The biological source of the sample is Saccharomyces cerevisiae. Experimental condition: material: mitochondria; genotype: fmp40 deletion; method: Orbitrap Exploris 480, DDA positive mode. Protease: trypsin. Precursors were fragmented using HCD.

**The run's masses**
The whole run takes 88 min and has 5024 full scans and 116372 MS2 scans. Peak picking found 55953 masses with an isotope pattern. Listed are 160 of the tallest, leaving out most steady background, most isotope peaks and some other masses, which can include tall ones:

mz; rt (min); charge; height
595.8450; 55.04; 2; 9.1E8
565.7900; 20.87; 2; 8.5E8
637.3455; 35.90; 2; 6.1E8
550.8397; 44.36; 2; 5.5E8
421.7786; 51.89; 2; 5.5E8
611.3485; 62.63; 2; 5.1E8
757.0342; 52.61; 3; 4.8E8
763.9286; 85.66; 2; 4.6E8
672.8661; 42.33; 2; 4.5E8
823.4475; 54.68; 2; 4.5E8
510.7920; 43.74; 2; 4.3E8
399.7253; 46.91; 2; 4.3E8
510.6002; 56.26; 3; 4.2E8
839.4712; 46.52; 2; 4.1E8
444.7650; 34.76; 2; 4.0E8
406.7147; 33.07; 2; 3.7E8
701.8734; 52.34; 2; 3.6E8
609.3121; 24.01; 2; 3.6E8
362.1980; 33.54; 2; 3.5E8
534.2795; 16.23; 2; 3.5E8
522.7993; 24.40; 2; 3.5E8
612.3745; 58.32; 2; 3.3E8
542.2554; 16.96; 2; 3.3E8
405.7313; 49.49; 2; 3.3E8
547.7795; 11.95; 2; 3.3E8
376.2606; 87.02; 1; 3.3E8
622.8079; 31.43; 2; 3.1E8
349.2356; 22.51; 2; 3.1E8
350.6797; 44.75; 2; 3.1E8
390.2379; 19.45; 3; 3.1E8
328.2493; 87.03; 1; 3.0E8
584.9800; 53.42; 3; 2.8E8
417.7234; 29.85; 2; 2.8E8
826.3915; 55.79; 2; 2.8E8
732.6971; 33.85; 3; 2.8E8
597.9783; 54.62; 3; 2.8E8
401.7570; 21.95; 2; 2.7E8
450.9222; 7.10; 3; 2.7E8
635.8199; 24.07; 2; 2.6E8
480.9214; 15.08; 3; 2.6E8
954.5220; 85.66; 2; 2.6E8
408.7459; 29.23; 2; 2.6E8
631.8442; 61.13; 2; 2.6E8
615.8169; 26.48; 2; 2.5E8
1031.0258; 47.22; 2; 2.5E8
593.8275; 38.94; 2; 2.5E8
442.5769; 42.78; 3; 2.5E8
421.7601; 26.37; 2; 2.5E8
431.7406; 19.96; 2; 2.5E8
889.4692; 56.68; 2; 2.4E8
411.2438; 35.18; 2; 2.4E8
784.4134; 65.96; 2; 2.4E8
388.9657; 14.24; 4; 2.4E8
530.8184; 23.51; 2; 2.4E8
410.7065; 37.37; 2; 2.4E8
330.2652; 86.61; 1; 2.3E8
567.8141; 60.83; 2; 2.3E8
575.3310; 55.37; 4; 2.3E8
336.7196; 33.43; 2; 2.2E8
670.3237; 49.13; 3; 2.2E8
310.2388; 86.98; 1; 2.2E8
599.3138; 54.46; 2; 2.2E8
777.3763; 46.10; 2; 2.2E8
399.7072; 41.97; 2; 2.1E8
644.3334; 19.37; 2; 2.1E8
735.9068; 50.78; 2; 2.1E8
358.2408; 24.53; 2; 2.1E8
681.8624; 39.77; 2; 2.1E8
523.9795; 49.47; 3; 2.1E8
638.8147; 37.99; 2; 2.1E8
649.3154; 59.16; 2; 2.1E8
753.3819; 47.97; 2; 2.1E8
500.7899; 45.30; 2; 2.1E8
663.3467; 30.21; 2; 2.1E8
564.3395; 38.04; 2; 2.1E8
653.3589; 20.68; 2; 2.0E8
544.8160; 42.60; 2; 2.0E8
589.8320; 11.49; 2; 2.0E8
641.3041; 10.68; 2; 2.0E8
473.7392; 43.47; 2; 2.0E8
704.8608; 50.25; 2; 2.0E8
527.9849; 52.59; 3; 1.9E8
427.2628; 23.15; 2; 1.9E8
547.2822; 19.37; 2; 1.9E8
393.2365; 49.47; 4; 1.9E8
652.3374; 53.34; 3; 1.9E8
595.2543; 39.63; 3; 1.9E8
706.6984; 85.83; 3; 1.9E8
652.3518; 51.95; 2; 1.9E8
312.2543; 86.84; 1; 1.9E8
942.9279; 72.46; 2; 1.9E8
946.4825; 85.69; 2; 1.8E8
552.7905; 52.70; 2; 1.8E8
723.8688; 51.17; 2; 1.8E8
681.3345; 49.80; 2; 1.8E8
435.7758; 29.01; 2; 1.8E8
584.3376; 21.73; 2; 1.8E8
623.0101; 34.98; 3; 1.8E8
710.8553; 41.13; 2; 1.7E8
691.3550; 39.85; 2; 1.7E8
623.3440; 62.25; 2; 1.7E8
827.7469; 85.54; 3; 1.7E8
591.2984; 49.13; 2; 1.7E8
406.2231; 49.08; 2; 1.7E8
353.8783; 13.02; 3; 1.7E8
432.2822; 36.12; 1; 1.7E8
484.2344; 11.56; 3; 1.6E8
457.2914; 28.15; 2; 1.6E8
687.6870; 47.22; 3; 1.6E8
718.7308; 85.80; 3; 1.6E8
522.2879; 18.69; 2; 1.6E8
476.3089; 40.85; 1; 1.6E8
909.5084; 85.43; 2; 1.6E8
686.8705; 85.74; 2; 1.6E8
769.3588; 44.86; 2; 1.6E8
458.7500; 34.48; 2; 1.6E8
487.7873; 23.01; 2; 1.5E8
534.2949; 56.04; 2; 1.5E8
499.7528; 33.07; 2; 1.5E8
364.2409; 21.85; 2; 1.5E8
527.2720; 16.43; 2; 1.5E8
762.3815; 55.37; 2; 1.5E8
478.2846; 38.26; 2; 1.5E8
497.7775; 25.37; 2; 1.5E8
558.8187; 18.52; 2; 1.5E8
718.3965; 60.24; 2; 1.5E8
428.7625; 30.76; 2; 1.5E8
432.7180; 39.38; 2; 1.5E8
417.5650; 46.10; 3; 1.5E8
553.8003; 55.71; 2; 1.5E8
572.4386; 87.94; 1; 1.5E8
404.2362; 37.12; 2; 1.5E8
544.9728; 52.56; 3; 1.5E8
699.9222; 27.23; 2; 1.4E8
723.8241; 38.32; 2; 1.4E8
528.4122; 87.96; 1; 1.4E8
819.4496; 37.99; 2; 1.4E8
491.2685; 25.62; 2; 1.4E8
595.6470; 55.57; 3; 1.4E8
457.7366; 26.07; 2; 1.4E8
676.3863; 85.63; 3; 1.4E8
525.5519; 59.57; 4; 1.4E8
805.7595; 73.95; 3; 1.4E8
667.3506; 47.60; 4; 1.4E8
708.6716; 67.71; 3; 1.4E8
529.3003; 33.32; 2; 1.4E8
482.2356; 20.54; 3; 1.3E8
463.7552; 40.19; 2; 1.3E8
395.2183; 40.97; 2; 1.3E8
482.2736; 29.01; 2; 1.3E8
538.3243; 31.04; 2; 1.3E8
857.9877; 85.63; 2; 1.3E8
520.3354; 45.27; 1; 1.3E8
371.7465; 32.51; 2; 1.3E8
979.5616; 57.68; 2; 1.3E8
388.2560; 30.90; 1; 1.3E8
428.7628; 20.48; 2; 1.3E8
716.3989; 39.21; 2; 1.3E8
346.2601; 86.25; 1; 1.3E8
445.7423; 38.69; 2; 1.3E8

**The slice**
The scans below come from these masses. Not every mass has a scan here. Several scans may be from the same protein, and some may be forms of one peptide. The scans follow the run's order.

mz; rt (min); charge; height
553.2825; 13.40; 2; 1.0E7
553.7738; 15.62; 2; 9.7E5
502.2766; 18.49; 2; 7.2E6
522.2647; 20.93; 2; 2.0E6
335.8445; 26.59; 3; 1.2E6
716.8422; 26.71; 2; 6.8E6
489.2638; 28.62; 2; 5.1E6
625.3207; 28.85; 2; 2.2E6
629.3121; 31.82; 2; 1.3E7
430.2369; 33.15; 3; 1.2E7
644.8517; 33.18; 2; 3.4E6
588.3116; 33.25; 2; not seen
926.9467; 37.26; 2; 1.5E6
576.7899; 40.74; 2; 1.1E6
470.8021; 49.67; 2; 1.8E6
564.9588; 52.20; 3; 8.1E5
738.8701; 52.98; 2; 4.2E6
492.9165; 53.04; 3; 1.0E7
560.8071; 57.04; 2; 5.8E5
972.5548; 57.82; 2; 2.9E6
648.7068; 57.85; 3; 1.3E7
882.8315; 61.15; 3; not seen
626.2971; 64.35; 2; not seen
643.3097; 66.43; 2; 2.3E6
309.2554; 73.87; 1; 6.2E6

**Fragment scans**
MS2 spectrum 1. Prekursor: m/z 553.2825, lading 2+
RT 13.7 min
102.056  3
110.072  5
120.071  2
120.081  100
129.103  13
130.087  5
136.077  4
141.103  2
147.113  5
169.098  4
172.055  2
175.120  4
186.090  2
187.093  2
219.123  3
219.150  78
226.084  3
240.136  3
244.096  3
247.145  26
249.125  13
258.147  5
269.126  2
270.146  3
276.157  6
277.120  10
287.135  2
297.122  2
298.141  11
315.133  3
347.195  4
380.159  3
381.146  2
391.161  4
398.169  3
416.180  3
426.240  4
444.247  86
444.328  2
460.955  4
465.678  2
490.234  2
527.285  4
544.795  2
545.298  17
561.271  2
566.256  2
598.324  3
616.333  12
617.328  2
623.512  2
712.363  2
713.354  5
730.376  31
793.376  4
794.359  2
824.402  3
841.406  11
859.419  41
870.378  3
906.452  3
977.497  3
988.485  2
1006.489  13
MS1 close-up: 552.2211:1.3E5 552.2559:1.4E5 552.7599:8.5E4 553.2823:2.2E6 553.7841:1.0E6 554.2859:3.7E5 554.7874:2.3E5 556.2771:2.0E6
Putative IDs:
  VFENATPAEK (confident)
Matched peaks: 102.056 [E immonium]; 120.081 [F immonium]; 129.103 [y1-H2O]; 130.087 [y1-NH3]; 141.103 [int. PA-CO]; 147.113 [y1]; 169.098 [int. PA]; 186.090 [int. NA]; 219.150 [a2]; 226.084 [int. EN-H2O]; 244.096 [int. EN]; 247.145 [b2]; 249.125 [int. FE-CO]; 258.147 [y2-H2O]; 269.126 [int. NAT-H2O]; 270.146 [int. ATP]; 276.157 [y2]; 277.120 [int. FE]; 287.135 [int. NAT]; 297.122 [int. ENA-H2O]; 298.141 [int. PAE]; 315.133 [int. ENA]; 347.195 [y3]; 391.161 [int. FEN]; 416.180 [int. ENAT]; 426.240 [y4-H2O]; 444.247 [y4]; 490.234 [b4]; 527.285 [y5-H2O]; 545.298 [y5]; 561.271 [b5]; 598.324 [y6-H2O]; 616.333 [y6]; 712.363 [y7-H2O]; 713.354 [y7-NH3]; 730.376 [y7]; 841.406 [y8-H2O]; 859.419 [y8]; 988.485 [y9-H2O]; 1006.489 [y9]

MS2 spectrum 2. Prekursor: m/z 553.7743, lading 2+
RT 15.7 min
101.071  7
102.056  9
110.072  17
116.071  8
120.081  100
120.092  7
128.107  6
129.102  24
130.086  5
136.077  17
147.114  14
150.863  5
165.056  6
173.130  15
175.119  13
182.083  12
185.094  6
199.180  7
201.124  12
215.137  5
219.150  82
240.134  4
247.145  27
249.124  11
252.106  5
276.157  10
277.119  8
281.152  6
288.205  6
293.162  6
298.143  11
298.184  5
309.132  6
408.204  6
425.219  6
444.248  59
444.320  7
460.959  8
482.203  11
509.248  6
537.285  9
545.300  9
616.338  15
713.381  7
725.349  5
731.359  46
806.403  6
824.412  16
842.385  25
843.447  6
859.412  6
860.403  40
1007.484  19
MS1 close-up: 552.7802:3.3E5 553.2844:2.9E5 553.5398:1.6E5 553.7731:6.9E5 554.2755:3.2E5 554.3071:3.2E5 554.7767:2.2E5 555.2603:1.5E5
Relative to scan 1, this peptide measures about 0.98 Da heavier. Recurring here: that scan's b2, y1, y2, y4, y5 and y6. Moved by the same mass: that scan's y7 to 731.359, y8 to 860.403, y9 to 1007.484.
Putative IDs:
  VFEN[Deamidated]ATPAEK (confident)
Matched peaks: 102.056 [E immonium]; 120.081 [F immonium]; 129.102 [y1-H2O]; 130.086 [y1-NH3]; 147.114 [y1]; 219.150 [a2]; 247.145 [b2]; 249.124 [int. FE-CO]; 276.157 [y2]; 277.119 [int. FE]; 298.143 [int. PAE]; 444.248 [y4]; 545.300 [y5]; 616.338 [y6]; 731.359 [y7]; 842.385 [y8-H2O]; 860.403 [y8]; 1007.484 [y9]

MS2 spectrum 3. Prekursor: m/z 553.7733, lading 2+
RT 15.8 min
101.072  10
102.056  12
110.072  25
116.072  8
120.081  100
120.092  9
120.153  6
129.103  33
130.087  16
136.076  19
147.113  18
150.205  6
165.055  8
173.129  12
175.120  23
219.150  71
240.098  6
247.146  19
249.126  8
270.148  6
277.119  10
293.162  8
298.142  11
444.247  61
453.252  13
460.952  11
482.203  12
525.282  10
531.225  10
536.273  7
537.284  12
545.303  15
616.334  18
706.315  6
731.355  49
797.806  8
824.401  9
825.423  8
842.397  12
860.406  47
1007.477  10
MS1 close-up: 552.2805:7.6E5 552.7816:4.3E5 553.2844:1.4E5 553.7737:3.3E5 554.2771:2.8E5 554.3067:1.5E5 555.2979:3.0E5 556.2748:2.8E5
Same precursor as scan 2 and at about the same time. Recurring here: scan 2's b2, y1, y4, y5, y6, y7, y8 and y9.
Putative IDs:
  VFEN[Deamidated]ATPAEK (confident)
Matched peaks: 102.056 [E immonium]; 120.081 [F immonium]; 129.103 [y1-H2O]; 130.087 [y1-NH3]; 147.113 [y1]; 219.150 [a2]; 247.146 [b2]; 249.126 [int. FE-CO]; 270.148 [int. ATP]; 277.119 [int. FE]; 298.142 [int. PAE]; 444.247 [y4]; 545.303 [y5]; 616.334 [y6]; 731.355 [y7]; 842.397 [y8-H2O]; 860.406 [y8]; 1007.477 [y9]

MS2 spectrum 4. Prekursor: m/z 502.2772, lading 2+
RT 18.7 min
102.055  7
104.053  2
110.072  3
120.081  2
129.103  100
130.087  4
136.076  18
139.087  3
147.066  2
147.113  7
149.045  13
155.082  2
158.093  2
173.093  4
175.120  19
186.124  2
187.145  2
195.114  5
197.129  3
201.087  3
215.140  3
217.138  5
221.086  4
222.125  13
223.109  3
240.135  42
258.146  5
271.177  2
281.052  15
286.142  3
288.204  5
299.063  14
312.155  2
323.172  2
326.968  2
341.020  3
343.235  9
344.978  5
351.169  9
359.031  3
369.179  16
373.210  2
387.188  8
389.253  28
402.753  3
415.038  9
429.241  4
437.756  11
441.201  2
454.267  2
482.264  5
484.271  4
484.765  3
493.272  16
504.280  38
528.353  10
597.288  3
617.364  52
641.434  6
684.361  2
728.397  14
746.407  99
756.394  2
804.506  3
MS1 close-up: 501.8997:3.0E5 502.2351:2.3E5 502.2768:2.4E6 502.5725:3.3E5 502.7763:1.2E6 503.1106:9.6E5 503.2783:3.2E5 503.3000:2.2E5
Putative IDs:
  EKELDTIR (confident)
Matched peaks: 102.055 [a1]; 158.093 [y1-NH3]; 175.120 [y1]; 187.145 [int. TI-CO]; 197.129 [int. TI-H2O]; 215.140 [int. TI]; 240.135 [b2-H2O]; 258.146 [b2]; 271.177 [y2-NH3]; 288.204 [y2]; 369.179 [b3-H2O]; 387.188 [b3]; 389.253 [y3]; 429.241 [y7-NH3²⁺]; 437.756 [y7²⁺]; 482.264 [b4-H2O]; 493.272 [parent-H2O²⁺]; 504.280 [y4]; 597.288 [b5-H2O]; 617.364 [y5]; 728.397 [y6-H2O]; 746.407 [y6]

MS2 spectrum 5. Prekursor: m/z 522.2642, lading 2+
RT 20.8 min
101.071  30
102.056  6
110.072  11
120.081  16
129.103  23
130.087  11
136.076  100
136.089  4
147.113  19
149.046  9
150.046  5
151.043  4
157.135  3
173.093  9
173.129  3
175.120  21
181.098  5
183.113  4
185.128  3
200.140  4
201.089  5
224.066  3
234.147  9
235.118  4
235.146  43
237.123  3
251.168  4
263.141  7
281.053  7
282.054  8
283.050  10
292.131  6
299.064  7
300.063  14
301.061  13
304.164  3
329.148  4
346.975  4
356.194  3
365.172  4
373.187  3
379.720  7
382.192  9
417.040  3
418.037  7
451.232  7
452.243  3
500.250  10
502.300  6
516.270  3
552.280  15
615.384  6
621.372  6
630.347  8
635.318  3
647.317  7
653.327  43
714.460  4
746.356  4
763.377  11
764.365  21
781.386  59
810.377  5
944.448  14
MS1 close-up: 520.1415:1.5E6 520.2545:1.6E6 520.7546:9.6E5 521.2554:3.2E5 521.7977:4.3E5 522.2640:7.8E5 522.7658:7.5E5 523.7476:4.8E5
Putative IDs:
  VYQTTFER (confident)
Matched peaks: 101.071 [Q immonium]; 102.056 [E immonium]; 120.081 [F immonium]; 136.076 [Y immonium]; 175.120 [y1]; 235.146 [a2]; 263.141 [b2]; 292.131 [int. YQ]; 304.164 [y2]; 373.187 [b3-H2O]; 382.192 [y6-H2O²⁺]; 451.232 [y3]; 552.280 [y4]; 635.318 [y5-H2O]; 653.327 [y5]; 763.377 [y6-H2O]; 764.365 [y6-NH3]; 781.386 [y6]; 944.448 [y7]

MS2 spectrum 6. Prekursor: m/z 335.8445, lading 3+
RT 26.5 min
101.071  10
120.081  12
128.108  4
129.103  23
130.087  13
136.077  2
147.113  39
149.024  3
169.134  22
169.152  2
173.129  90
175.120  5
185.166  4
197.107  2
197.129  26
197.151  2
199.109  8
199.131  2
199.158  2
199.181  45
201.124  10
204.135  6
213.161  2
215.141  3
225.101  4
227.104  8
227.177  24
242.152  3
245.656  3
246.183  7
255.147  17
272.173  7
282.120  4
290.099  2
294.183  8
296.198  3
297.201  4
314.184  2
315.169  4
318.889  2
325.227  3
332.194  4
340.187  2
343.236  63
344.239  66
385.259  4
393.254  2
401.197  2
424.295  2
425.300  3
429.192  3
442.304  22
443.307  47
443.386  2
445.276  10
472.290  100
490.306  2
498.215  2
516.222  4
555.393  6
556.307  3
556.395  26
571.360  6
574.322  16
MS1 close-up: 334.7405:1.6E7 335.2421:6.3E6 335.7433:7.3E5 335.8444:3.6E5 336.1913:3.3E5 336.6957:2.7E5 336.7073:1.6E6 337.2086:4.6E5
Putative IDs:
  SHGFSPVFK (probable)
Matched peaks: 120.081 [F immonium]; 129.103 [y1-H2O]; 130.087 [y1-NH3]; 147.113 [y1]; 197.107 [a2]; 197.129 [y3²⁺]; 225.101 [b2]; 245.656 [y4²⁺]; 282.120 [b3]; 294.183 [y2]; 393.254 [y3]; 401.197 [a4]; 429.192 [b4]; 490.306 [y4]; 498.215 [b5-H2O]; 516.222 [b5]

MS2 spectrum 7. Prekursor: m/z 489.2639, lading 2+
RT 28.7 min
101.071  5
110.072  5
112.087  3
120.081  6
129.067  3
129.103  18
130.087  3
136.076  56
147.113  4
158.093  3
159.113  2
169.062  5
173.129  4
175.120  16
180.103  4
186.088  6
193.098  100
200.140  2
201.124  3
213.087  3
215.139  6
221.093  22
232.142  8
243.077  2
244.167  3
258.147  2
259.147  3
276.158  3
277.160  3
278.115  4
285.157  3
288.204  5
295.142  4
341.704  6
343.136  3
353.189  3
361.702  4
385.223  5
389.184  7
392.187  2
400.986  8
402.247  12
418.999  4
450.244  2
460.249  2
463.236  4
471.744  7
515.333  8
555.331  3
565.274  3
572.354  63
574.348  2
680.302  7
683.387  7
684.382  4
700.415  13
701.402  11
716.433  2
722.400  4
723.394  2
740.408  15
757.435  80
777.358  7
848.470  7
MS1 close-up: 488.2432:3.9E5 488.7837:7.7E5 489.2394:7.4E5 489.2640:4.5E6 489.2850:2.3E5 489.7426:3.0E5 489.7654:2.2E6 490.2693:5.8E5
Putative IDs:
  GYGQGLNLR (confident)
Matched peaks: 101.071 [Q immonium]; 112.087 [R-NH3 immonium]; 136.076 [Y immonium]; 158.093 [y1-NH3]; 175.120 [y1]; 186.088 [int. GQ]; 193.098 [a2]; 221.093 [b2]; 278.115 [b3]; 285.157 [int. GLN]; 288.204 [y2]; 385.223 [y3-NH3]; 402.247 [y3]; 515.333 [y4]; 555.331 [y5-NH3]; 572.354 [y5]; 683.387 [y6-NH3]; 700.415 [y6]; 740.408 [y7-NH3]; 757.435 [y7]

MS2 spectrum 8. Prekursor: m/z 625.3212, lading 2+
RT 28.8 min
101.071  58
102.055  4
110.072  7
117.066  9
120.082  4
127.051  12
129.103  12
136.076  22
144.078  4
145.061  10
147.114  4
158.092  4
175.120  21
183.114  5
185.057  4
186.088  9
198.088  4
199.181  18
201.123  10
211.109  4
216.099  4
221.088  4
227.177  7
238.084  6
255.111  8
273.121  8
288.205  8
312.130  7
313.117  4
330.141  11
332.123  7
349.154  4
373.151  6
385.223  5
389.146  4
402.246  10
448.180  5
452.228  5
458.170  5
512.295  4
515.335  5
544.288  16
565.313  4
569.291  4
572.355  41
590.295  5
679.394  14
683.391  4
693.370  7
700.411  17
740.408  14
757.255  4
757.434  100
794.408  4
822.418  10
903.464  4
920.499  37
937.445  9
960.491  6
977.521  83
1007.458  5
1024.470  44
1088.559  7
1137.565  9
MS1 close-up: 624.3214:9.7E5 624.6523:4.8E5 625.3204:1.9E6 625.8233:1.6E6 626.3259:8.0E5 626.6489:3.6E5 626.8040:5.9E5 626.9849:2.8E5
Compared with scan 7, the neutral mass is about 272.11 Da heavier. Shared peaks include that scan's y1, y2, y3, y4, y5, y6 and y7.
Putative IDs:
  GSQGYGQGLNLR (confident)
Matched peaks: 101.071 [Q immonium]; 117.066 [a2]; 127.051 [b2-H2O]; 136.076 [Y immonium]; 145.061 [b2]; 158.092 [y1-NH3]; 175.120 [y1]; 186.088 [int. QG]; 198.088 [int. SQ-H2O]; 216.099 [int. SQ]; 255.111 [b3-H2O]; 273.121 [b3]; 288.205 [y2]; 312.130 [b4-H2O]; 313.117 [b4-NH3]; 330.141 [b4]; 349.154 [int. QGY]; 385.223 [y3-NH3]; 402.246 [y3]; 515.335 [y4]; 572.355 [y5]; 683.391 [y6-NH3]; 700.411 [y6]; 740.408 [y7-NH3]; 757.434 [y7]; 903.464 [y8-NH3]; 920.499 [y8]; 960.491 [y9-NH3]; 977.521 [y9]; 1088.559 [y10-NH3]

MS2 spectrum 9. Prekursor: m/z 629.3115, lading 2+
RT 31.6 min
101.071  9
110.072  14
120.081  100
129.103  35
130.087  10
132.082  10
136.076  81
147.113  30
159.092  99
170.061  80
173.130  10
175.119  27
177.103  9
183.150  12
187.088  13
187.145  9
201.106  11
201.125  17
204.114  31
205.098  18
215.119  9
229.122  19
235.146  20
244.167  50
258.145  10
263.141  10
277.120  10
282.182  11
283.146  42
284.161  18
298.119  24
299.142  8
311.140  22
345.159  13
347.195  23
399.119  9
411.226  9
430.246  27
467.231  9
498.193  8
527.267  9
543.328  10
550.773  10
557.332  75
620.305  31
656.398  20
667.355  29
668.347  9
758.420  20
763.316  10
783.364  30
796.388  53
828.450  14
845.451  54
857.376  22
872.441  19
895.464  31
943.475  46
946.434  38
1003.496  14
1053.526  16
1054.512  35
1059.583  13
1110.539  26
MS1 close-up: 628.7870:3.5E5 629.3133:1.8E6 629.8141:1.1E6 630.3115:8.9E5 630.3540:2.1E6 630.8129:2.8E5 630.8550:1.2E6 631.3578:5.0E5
Putative IDs:
  FGGTVETVYER (confident)
Matched peaks: 120.081 [F immonium]; 136.076 [Y immonium]; 175.119 [y1]; 177.103 [a2]; 187.088 [b2-H2O]; 205.098 [b2]; 258.145 [int. GTV]; 345.159 [b4-H2O]; 467.231 [y3]; 527.267 [y9²⁺]; 620.305 [parent-H2O²⁺]; 796.388 [y6]; 895.464 [y7]; 1053.526 [y9]; 1110.539 [y10]

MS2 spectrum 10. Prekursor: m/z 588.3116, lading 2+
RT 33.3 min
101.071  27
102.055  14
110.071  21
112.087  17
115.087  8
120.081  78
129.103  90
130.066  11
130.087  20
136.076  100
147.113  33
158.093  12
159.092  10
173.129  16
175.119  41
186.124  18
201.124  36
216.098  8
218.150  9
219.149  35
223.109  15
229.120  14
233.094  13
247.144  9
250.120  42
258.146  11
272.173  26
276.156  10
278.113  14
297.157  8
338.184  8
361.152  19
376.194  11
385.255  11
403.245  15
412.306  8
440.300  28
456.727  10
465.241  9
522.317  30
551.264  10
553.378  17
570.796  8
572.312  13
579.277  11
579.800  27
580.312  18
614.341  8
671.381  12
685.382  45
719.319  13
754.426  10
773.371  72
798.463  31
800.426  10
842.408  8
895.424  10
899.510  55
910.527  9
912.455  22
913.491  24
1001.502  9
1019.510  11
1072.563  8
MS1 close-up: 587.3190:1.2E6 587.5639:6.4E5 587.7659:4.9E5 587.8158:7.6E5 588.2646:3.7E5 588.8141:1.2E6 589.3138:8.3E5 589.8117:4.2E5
Putative IDs:
  FVRPNWSNR (confident)
Matched peaks: 112.087 [R-NH3 immonium]; 120.081 [F immonium]; 158.093 [y1-NH3]; 159.092 [W immonium]; 175.119 [y1]; 219.149 [a2]; 247.144 [b2]; 376.194 [y3]; 403.245 [b3]; 456.727 [y7-NH3²⁺]; 465.241 [y7²⁺]; 579.800 [parent-NH3²⁺]; 614.341 [b5]; 773.371 [y6]; 800.426 [b6]; 912.455 [y7-NH3]; 1001.502 [b8]

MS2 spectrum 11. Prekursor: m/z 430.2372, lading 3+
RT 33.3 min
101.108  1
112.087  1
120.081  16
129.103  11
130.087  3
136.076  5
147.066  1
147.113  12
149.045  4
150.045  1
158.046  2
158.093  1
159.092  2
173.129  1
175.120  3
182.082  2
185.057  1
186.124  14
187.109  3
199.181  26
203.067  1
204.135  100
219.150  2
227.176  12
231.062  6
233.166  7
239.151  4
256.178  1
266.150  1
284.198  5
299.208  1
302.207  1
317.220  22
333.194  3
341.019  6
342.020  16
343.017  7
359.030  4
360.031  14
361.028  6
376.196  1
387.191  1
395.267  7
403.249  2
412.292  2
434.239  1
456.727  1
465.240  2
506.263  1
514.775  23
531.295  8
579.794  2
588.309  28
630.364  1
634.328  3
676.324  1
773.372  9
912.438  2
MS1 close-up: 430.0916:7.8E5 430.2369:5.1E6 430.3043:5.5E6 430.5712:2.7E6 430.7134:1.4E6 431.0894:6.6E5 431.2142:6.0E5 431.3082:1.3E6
Against scan 10, the neutral mass is about 113.08 Da heavier. Shared peaks include that scan's y1, y3, y6 and y7²⁺.
Putative IDs:
  LFVRPNWSNR (confident)
Matched peaks: 112.087 [R-NH3 immonium]; 120.081 [F immonium]; 158.093 [y1-NH3]; 159.092 [W immonium]; 175.120 [y1]; 233.166 [a2]; 376.196 [y3]; 387.191 [y6²⁺]; 403.249 [int. FVR]; 456.727 [y7-NH3²⁺]; 465.240 [y7²⁺]; 506.263 [y8-NH3²⁺]; 514.775 [y8²⁺]; 579.794 [y9-NH3²⁺]; 588.309 [y9²⁺]; 676.324 [y5]; 773.372 [y6]

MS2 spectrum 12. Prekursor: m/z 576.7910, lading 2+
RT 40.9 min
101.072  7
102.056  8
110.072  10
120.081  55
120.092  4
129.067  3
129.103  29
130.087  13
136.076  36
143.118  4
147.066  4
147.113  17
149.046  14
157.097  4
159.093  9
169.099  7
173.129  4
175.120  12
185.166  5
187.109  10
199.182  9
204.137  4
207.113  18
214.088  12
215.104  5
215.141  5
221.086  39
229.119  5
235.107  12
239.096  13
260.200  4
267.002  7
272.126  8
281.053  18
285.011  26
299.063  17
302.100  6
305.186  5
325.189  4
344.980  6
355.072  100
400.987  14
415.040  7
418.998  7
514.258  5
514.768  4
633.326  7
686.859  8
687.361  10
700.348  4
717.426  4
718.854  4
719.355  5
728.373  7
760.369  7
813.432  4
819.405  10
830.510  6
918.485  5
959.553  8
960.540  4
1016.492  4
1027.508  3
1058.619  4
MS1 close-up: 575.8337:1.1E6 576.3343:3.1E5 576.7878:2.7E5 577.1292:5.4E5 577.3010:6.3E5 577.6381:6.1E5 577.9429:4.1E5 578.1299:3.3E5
Putative IDs:
  YAVWNDVTGK (probable)
Matched peaks: 129.103 [y1-H2O]; 130.087 [y1-NH3]; 136.076 [Y immonium]; 147.113 [y1]; 159.093 [W immonium]; 187.109 [y2-NH3]; 204.137 [y2]; 207.113 [a2]; 235.107 [b2]; 305.186 [y3]; 633.326 [y6]; 819.405 [y7]; 918.485 [y8]

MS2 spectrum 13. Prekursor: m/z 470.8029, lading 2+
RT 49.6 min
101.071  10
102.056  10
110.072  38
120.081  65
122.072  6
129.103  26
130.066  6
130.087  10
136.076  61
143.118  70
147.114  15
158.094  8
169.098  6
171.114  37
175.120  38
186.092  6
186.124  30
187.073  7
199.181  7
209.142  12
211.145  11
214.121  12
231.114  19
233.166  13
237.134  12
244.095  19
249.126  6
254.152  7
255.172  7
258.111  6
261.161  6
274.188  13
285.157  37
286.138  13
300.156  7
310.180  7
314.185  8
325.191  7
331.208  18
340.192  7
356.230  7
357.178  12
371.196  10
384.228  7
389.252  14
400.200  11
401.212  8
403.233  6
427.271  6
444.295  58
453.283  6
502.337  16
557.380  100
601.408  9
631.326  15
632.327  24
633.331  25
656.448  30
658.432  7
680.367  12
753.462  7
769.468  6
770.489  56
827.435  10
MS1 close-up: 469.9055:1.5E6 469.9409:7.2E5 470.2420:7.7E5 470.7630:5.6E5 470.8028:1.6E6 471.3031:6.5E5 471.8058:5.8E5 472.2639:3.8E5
Putative IDs:
  GLNVIIGVR (confident)
Matched peaks: 143.118 [a2]; 158.094 [y1-NH3]; 171.114 [b2]; 175.120 [y1]; 186.124 [int. NV-CO]; 214.121 [int. NV]; 274.188 [y2]; 285.157 [b3]; 314.185 [y3-NH3]; 331.208 [y3]; 356.230 [a4]; 384.228 [b4]; 427.271 [y4-NH3]; 444.295 [y4]; 557.380 [y5]; 656.448 [y6]; 753.462 [y7-NH3]; 770.489 [y7]

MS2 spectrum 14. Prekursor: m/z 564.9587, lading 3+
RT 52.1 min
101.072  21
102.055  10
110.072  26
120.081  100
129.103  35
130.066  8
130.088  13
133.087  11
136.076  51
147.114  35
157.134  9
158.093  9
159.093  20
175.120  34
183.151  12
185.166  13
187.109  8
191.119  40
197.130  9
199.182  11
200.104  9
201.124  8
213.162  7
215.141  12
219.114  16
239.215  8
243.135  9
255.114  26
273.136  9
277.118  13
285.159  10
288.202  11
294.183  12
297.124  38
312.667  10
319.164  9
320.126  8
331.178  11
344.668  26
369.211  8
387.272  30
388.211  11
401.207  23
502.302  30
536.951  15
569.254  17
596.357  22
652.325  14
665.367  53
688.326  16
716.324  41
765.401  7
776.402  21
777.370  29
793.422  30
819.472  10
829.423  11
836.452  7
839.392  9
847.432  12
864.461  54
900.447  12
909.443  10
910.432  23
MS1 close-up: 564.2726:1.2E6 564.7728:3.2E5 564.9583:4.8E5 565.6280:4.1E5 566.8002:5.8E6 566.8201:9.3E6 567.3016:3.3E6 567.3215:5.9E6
Putative IDs:
  GGIHGM[Oxidation]FLAQYDVLR (confident)
Matched peaks: 101.072 [Q immonium]; 110.072 [H immonium]; 120.081 [F immonium]; 136.076 [Y immonium]; 158.093 [y1-NH3]; 175.120 [y1]; 185.166 [int. VL-CO]; 200.104 [int. AQ]; 213.162 [int. VL]; 288.202 [y2]; 387.272 [y3]; 388.211 [y6-H2O²⁺]; 502.302 [y4]; 569.254 [b6]; 652.325 [b7-CH4SO]; 665.367 [y5]; 688.326 [a7]; 716.324 [b7]; 776.402 [y6-NH3]; 793.422 [y6]; 836.452 [b9-CH4SO]; 847.432 [y7-NH3]; 864.461 [y7]; 900.447 [b9]

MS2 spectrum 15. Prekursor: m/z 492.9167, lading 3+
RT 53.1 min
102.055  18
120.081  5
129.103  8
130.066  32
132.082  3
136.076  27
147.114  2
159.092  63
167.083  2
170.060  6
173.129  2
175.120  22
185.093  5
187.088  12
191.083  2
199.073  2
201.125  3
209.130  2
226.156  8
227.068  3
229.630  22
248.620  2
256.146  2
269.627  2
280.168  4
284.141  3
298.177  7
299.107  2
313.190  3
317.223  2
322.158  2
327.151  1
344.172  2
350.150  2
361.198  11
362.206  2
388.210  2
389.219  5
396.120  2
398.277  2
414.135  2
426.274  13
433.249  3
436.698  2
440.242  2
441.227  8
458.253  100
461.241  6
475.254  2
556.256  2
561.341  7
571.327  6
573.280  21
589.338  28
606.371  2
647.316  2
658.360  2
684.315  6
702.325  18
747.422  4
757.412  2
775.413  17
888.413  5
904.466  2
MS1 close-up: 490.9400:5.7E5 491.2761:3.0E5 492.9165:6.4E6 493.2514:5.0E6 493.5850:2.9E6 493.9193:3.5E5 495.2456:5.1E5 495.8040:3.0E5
Putative IDs:
  KPSIYWEDPWR (confident)
Matched peaks: 102.055 [E immonium]; 136.076 [Y immonium]; 159.092 [W immonium]; 167.083 [int. PS-H2O]; 173.129 [int. SI-CO]; 175.120 [y1]; 185.093 [int. PS]; 201.125 [int. SI]; 209.130 [b2-NH3]; 226.156 [b2]; 229.630 [y3²⁺]; 256.146 [int. PW-CO]; 280.168 [int. PSI-H2O]; 284.141 [int. PW]; 298.177 [int. PSI]; 313.190 [b3]; 322.158 [int. YW-CO]; 344.172 [y2-NH3]; 350.150 [int. YW]; 361.198 [y2]; 388.210 [b6²⁺]; 398.277 [a4]; 426.274 [b4]; 440.242 [y3-H2O]; 441.227 [y3-NH3]; 458.253 [y3]; 461.241 [int. PSIY]; 556.256 [y4-NH3]; 561.341 [a5]; 571.327 [b5-H2O]; 573.280 [y4]; 589.338 [b5]; 684.315 [y5-H2O]; 702.325 [y5]; 747.422 [a6]; 757.412 [b6-H2O]; 775.413 [b6]; 888.413 [y6]; 904.466 [b7]

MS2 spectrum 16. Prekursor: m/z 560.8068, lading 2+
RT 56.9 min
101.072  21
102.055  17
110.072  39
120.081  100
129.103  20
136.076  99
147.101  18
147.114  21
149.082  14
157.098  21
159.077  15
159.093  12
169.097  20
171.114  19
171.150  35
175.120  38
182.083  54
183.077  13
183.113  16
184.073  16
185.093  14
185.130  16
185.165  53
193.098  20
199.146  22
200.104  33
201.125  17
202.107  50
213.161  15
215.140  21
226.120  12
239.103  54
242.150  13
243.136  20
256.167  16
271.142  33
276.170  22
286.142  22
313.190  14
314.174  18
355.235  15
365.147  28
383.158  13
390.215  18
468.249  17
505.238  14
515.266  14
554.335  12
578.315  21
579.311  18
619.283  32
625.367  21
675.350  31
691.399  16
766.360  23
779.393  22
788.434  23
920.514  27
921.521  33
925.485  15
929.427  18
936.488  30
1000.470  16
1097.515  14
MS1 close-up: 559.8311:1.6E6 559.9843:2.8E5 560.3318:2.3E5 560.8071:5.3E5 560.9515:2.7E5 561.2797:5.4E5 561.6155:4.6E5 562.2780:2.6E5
Putative IDs:
  AQALAVAIGSGY (confident)
Matched peaks: 101.072 [Q immonium]; 136.076 [Y immonium]; 182.083 [y1]; 183.077 [b2-NH3]; 200.104 [b2]; 239.103 [y2]; 242.150 [int. AVA]; 256.167 [int. ALA]; 271.142 [b3]; 313.190 [int. QAL]; 355.235 [int. ALAV]; 365.147 [y4-H2O]; 383.158 [y4]; 554.335 [b6]; 625.367 [b7]; 921.521 [y10]

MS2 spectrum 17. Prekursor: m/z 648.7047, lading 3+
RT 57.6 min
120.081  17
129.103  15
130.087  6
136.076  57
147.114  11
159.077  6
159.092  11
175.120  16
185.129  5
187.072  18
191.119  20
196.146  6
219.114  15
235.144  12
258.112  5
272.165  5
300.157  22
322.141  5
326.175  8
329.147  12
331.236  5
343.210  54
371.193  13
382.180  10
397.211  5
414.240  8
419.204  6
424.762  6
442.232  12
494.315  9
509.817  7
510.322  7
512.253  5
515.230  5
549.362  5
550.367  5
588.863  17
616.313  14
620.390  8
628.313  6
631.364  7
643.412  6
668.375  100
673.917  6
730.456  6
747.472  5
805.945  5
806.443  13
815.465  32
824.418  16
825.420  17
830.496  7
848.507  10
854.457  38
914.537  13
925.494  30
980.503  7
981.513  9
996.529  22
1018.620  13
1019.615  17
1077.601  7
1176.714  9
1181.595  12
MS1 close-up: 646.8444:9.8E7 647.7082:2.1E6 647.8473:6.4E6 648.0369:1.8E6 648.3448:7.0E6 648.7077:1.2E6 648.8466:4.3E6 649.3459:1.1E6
Putative IDs:
  TGYYLGIPLTGPKPLPTR (probable)
Matched peaks: 136.076 [Y immonium]; 159.077 [b2]; 175.120 [y1]; 235.144 [y4-NH3²⁺]; 322.141 [b3]; 588.863 [y11²⁺]; 673.917 [y13²⁺]; 730.456 [y14²⁺]; 848.507 [y8-NH3]; 1176.714 [y11]
Apparently also in the isolation window: GEIAAWPLDPAR (2+), giving 187.072 [b2]; 300.157 [b3]; 343.210 [y3]; 371.193 [b4]; 442.232 [b5]; 628.313 [b6]; 668.375 [y6]; 854.457 [y7]; 925.494 [y8]; 996.529 [y9]

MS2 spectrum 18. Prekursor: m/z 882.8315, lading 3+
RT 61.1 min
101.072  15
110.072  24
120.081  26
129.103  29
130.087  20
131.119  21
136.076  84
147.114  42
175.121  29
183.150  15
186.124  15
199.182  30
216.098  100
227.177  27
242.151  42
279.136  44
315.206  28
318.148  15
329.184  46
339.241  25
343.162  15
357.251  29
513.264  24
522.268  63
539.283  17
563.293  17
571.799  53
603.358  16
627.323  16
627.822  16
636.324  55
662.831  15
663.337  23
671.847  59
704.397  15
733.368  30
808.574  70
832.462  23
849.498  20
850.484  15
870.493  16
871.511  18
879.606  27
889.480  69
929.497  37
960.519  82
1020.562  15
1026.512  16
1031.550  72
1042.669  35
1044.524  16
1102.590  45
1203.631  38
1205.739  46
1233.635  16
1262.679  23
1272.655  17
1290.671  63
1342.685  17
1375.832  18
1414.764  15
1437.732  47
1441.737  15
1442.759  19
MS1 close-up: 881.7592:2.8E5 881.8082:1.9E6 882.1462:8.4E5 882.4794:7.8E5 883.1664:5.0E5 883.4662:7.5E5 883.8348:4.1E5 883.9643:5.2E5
Putative IDs:
  QSTRPYPVNVEAVYYAPLKLPIK (confident)
Matched peaks: 101.072 [a1]; 129.103 [y1-H2O]; 130.087 [y1-NH3]; 136.076 [Y immonium]; 147.114 [y1]; 216.098 [b2]; 339.241 [y3-H2O]; 343.162 [int. NVE]; 357.251 [y3]; 513.264 [b9-H2O²⁺]; 522.268 [b9²⁺]; 539.283 [int. PVNVE]; 563.293 [b10-NH3²⁺]; 571.799 [b10²⁺]; 603.358 [y10²⁺]; 627.323 [b11-H2O²⁺]; 627.822 [b11-NH3²⁺]; 636.324 [b11²⁺]; 662.831 [b12-H2O²⁺]; 663.337 [b12-NH3²⁺]; 671.847 [b12²⁺]; 733.368 [b6]; 808.574 [y7]; 850.484 [y15-H2O²⁺]; 879.606 [y8]; 929.497 [b8]; 1026.512 [b9-NH3]; 1042.669 [y9]; 1205.739 [y10]; 1342.685 [b12]; 1375.832 [y12]; 1441.737 [b13]

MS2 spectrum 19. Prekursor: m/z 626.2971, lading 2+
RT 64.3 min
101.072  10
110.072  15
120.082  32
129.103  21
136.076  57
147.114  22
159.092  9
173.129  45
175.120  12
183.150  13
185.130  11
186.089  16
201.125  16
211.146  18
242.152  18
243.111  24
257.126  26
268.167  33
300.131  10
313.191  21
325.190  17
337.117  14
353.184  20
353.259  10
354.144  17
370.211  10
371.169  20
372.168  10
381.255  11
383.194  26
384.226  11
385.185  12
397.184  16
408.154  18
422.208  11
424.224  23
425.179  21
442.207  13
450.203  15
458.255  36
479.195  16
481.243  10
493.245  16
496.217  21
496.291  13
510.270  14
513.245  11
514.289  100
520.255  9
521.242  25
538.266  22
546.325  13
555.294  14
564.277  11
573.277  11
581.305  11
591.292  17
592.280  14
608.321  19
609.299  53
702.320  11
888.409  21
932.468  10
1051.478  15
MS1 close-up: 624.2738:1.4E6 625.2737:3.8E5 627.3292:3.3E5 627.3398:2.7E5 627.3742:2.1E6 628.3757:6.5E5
Compared with scan 15, the neutral mass is about 225.15 Da lighter. Shared peaks include that scan's y1, y3, y4, y5 and y6. Moved by the same mass: scan 15's b4 to 201.125 (b2 here).
Putative IDs:
  SIYWEDPWR (probable)
Matched peaks: 136.076 [Y immonium]; 159.092 [W immonium]; 173.129 [a2]; 175.120 [y1]; 201.125 [b2]; 458.255 [y3]; 573.277 [y4]; 702.320 [y5]; 888.409 [y6]; 1051.478 [y7]

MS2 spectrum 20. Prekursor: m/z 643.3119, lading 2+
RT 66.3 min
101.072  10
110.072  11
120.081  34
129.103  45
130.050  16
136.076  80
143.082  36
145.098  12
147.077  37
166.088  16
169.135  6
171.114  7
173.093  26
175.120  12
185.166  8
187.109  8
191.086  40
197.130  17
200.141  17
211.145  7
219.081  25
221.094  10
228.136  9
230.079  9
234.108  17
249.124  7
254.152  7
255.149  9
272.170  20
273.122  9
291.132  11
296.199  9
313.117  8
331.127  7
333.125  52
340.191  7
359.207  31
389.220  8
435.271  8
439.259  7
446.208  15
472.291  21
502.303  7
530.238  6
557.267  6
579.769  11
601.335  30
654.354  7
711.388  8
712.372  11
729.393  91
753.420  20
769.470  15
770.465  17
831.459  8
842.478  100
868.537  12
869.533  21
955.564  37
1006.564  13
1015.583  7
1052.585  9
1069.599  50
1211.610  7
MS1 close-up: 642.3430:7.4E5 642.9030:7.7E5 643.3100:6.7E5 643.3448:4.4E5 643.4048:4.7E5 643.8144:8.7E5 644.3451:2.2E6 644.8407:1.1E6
Putative IDs:
  NDTFALIGYGSQ (possible)
Matched peaks: 101.072 [Q immonium]; 120.081 [F immonium]; 130.050 [y1-NH3]; 136.076 [Y immonium]; 147.077 [y1]; 230.079 [b2]; 234.108 [y2]; 273.122 [y3-H2O]; 291.132 [y3]; 313.117 [b3-H2O]; 331.127 [b3]

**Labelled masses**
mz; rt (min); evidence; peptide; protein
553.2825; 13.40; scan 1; VFENATPAEK; MHR1
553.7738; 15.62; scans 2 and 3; VFEN[Deamidated]ATPAEK; MHR1
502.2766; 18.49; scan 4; EKELDTIR; ILV5
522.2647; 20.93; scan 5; VYQTTFER; ILV5
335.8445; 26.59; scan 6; SHGFSPVFK; ILV5
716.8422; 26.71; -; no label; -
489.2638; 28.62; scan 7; GYGQGLNLR; ILV5
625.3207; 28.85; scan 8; GSQGYGQGLNLR; ILV5
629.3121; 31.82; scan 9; FGGTVETVYER; ILV5
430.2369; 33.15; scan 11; LFVRPNWSNR; MHR1
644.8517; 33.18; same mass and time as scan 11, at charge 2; LFVRPNWSNR; MHR1
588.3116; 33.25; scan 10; FVRPNWSNR; MHR1
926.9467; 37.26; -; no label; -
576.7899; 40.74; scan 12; YAVWNDVTGK; ILV5
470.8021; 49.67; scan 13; GLNVIIGVR; ILV5
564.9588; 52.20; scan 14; GGIHGM[Oxidation]FLAQYDVLR; ILV5
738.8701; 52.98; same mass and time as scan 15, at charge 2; KPSIYWEDPWR; MHR1
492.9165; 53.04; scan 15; KPSIYWEDPWR; MHR1
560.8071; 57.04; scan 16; AQALAVAIGSGY; ILV5
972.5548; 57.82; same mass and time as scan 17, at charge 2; TGYYLGIPLTGPKPLPTR; RSM10
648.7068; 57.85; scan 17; TGYYLGIPLTGPKPLPTR; RSM10
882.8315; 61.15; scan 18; QSTRPYPVNVEAVYYAPLKLPIK; RSM10
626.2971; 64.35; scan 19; SIYWEDPWR; MHR1
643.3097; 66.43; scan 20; NDTFALIGYGSQ (uncertain); ILV5, if the peptide is right
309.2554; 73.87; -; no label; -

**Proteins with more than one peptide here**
- Scans 1, 2, 3, 10, 11, 15 and 19: 5 peptides of Large ribosomal subunit protein mL67 (MHR1, Q06630). These scans cover residues 53-62, 144-153 and 160-170 of its 226 residues.
- Scans 4, 5, 6, 7, 8, 9, 12, 13, 14 and 16: 10 peptides of Ketol-acid reductoisomerase, mitochondrial (ILV5, P06168). These scans cover residues 53-63, 86-97, 100-108, 170-178, 217-226, 231-250, 265-279 and 369-376 of its 395 residues. Scan 20 may belong here too.
- Scans 17 and 18: 2 peptides of Small ribosomal subunit protein uS10m (RSM10, Q03201). These scans cover residues 15-37 and 65-82 of its 203 residues.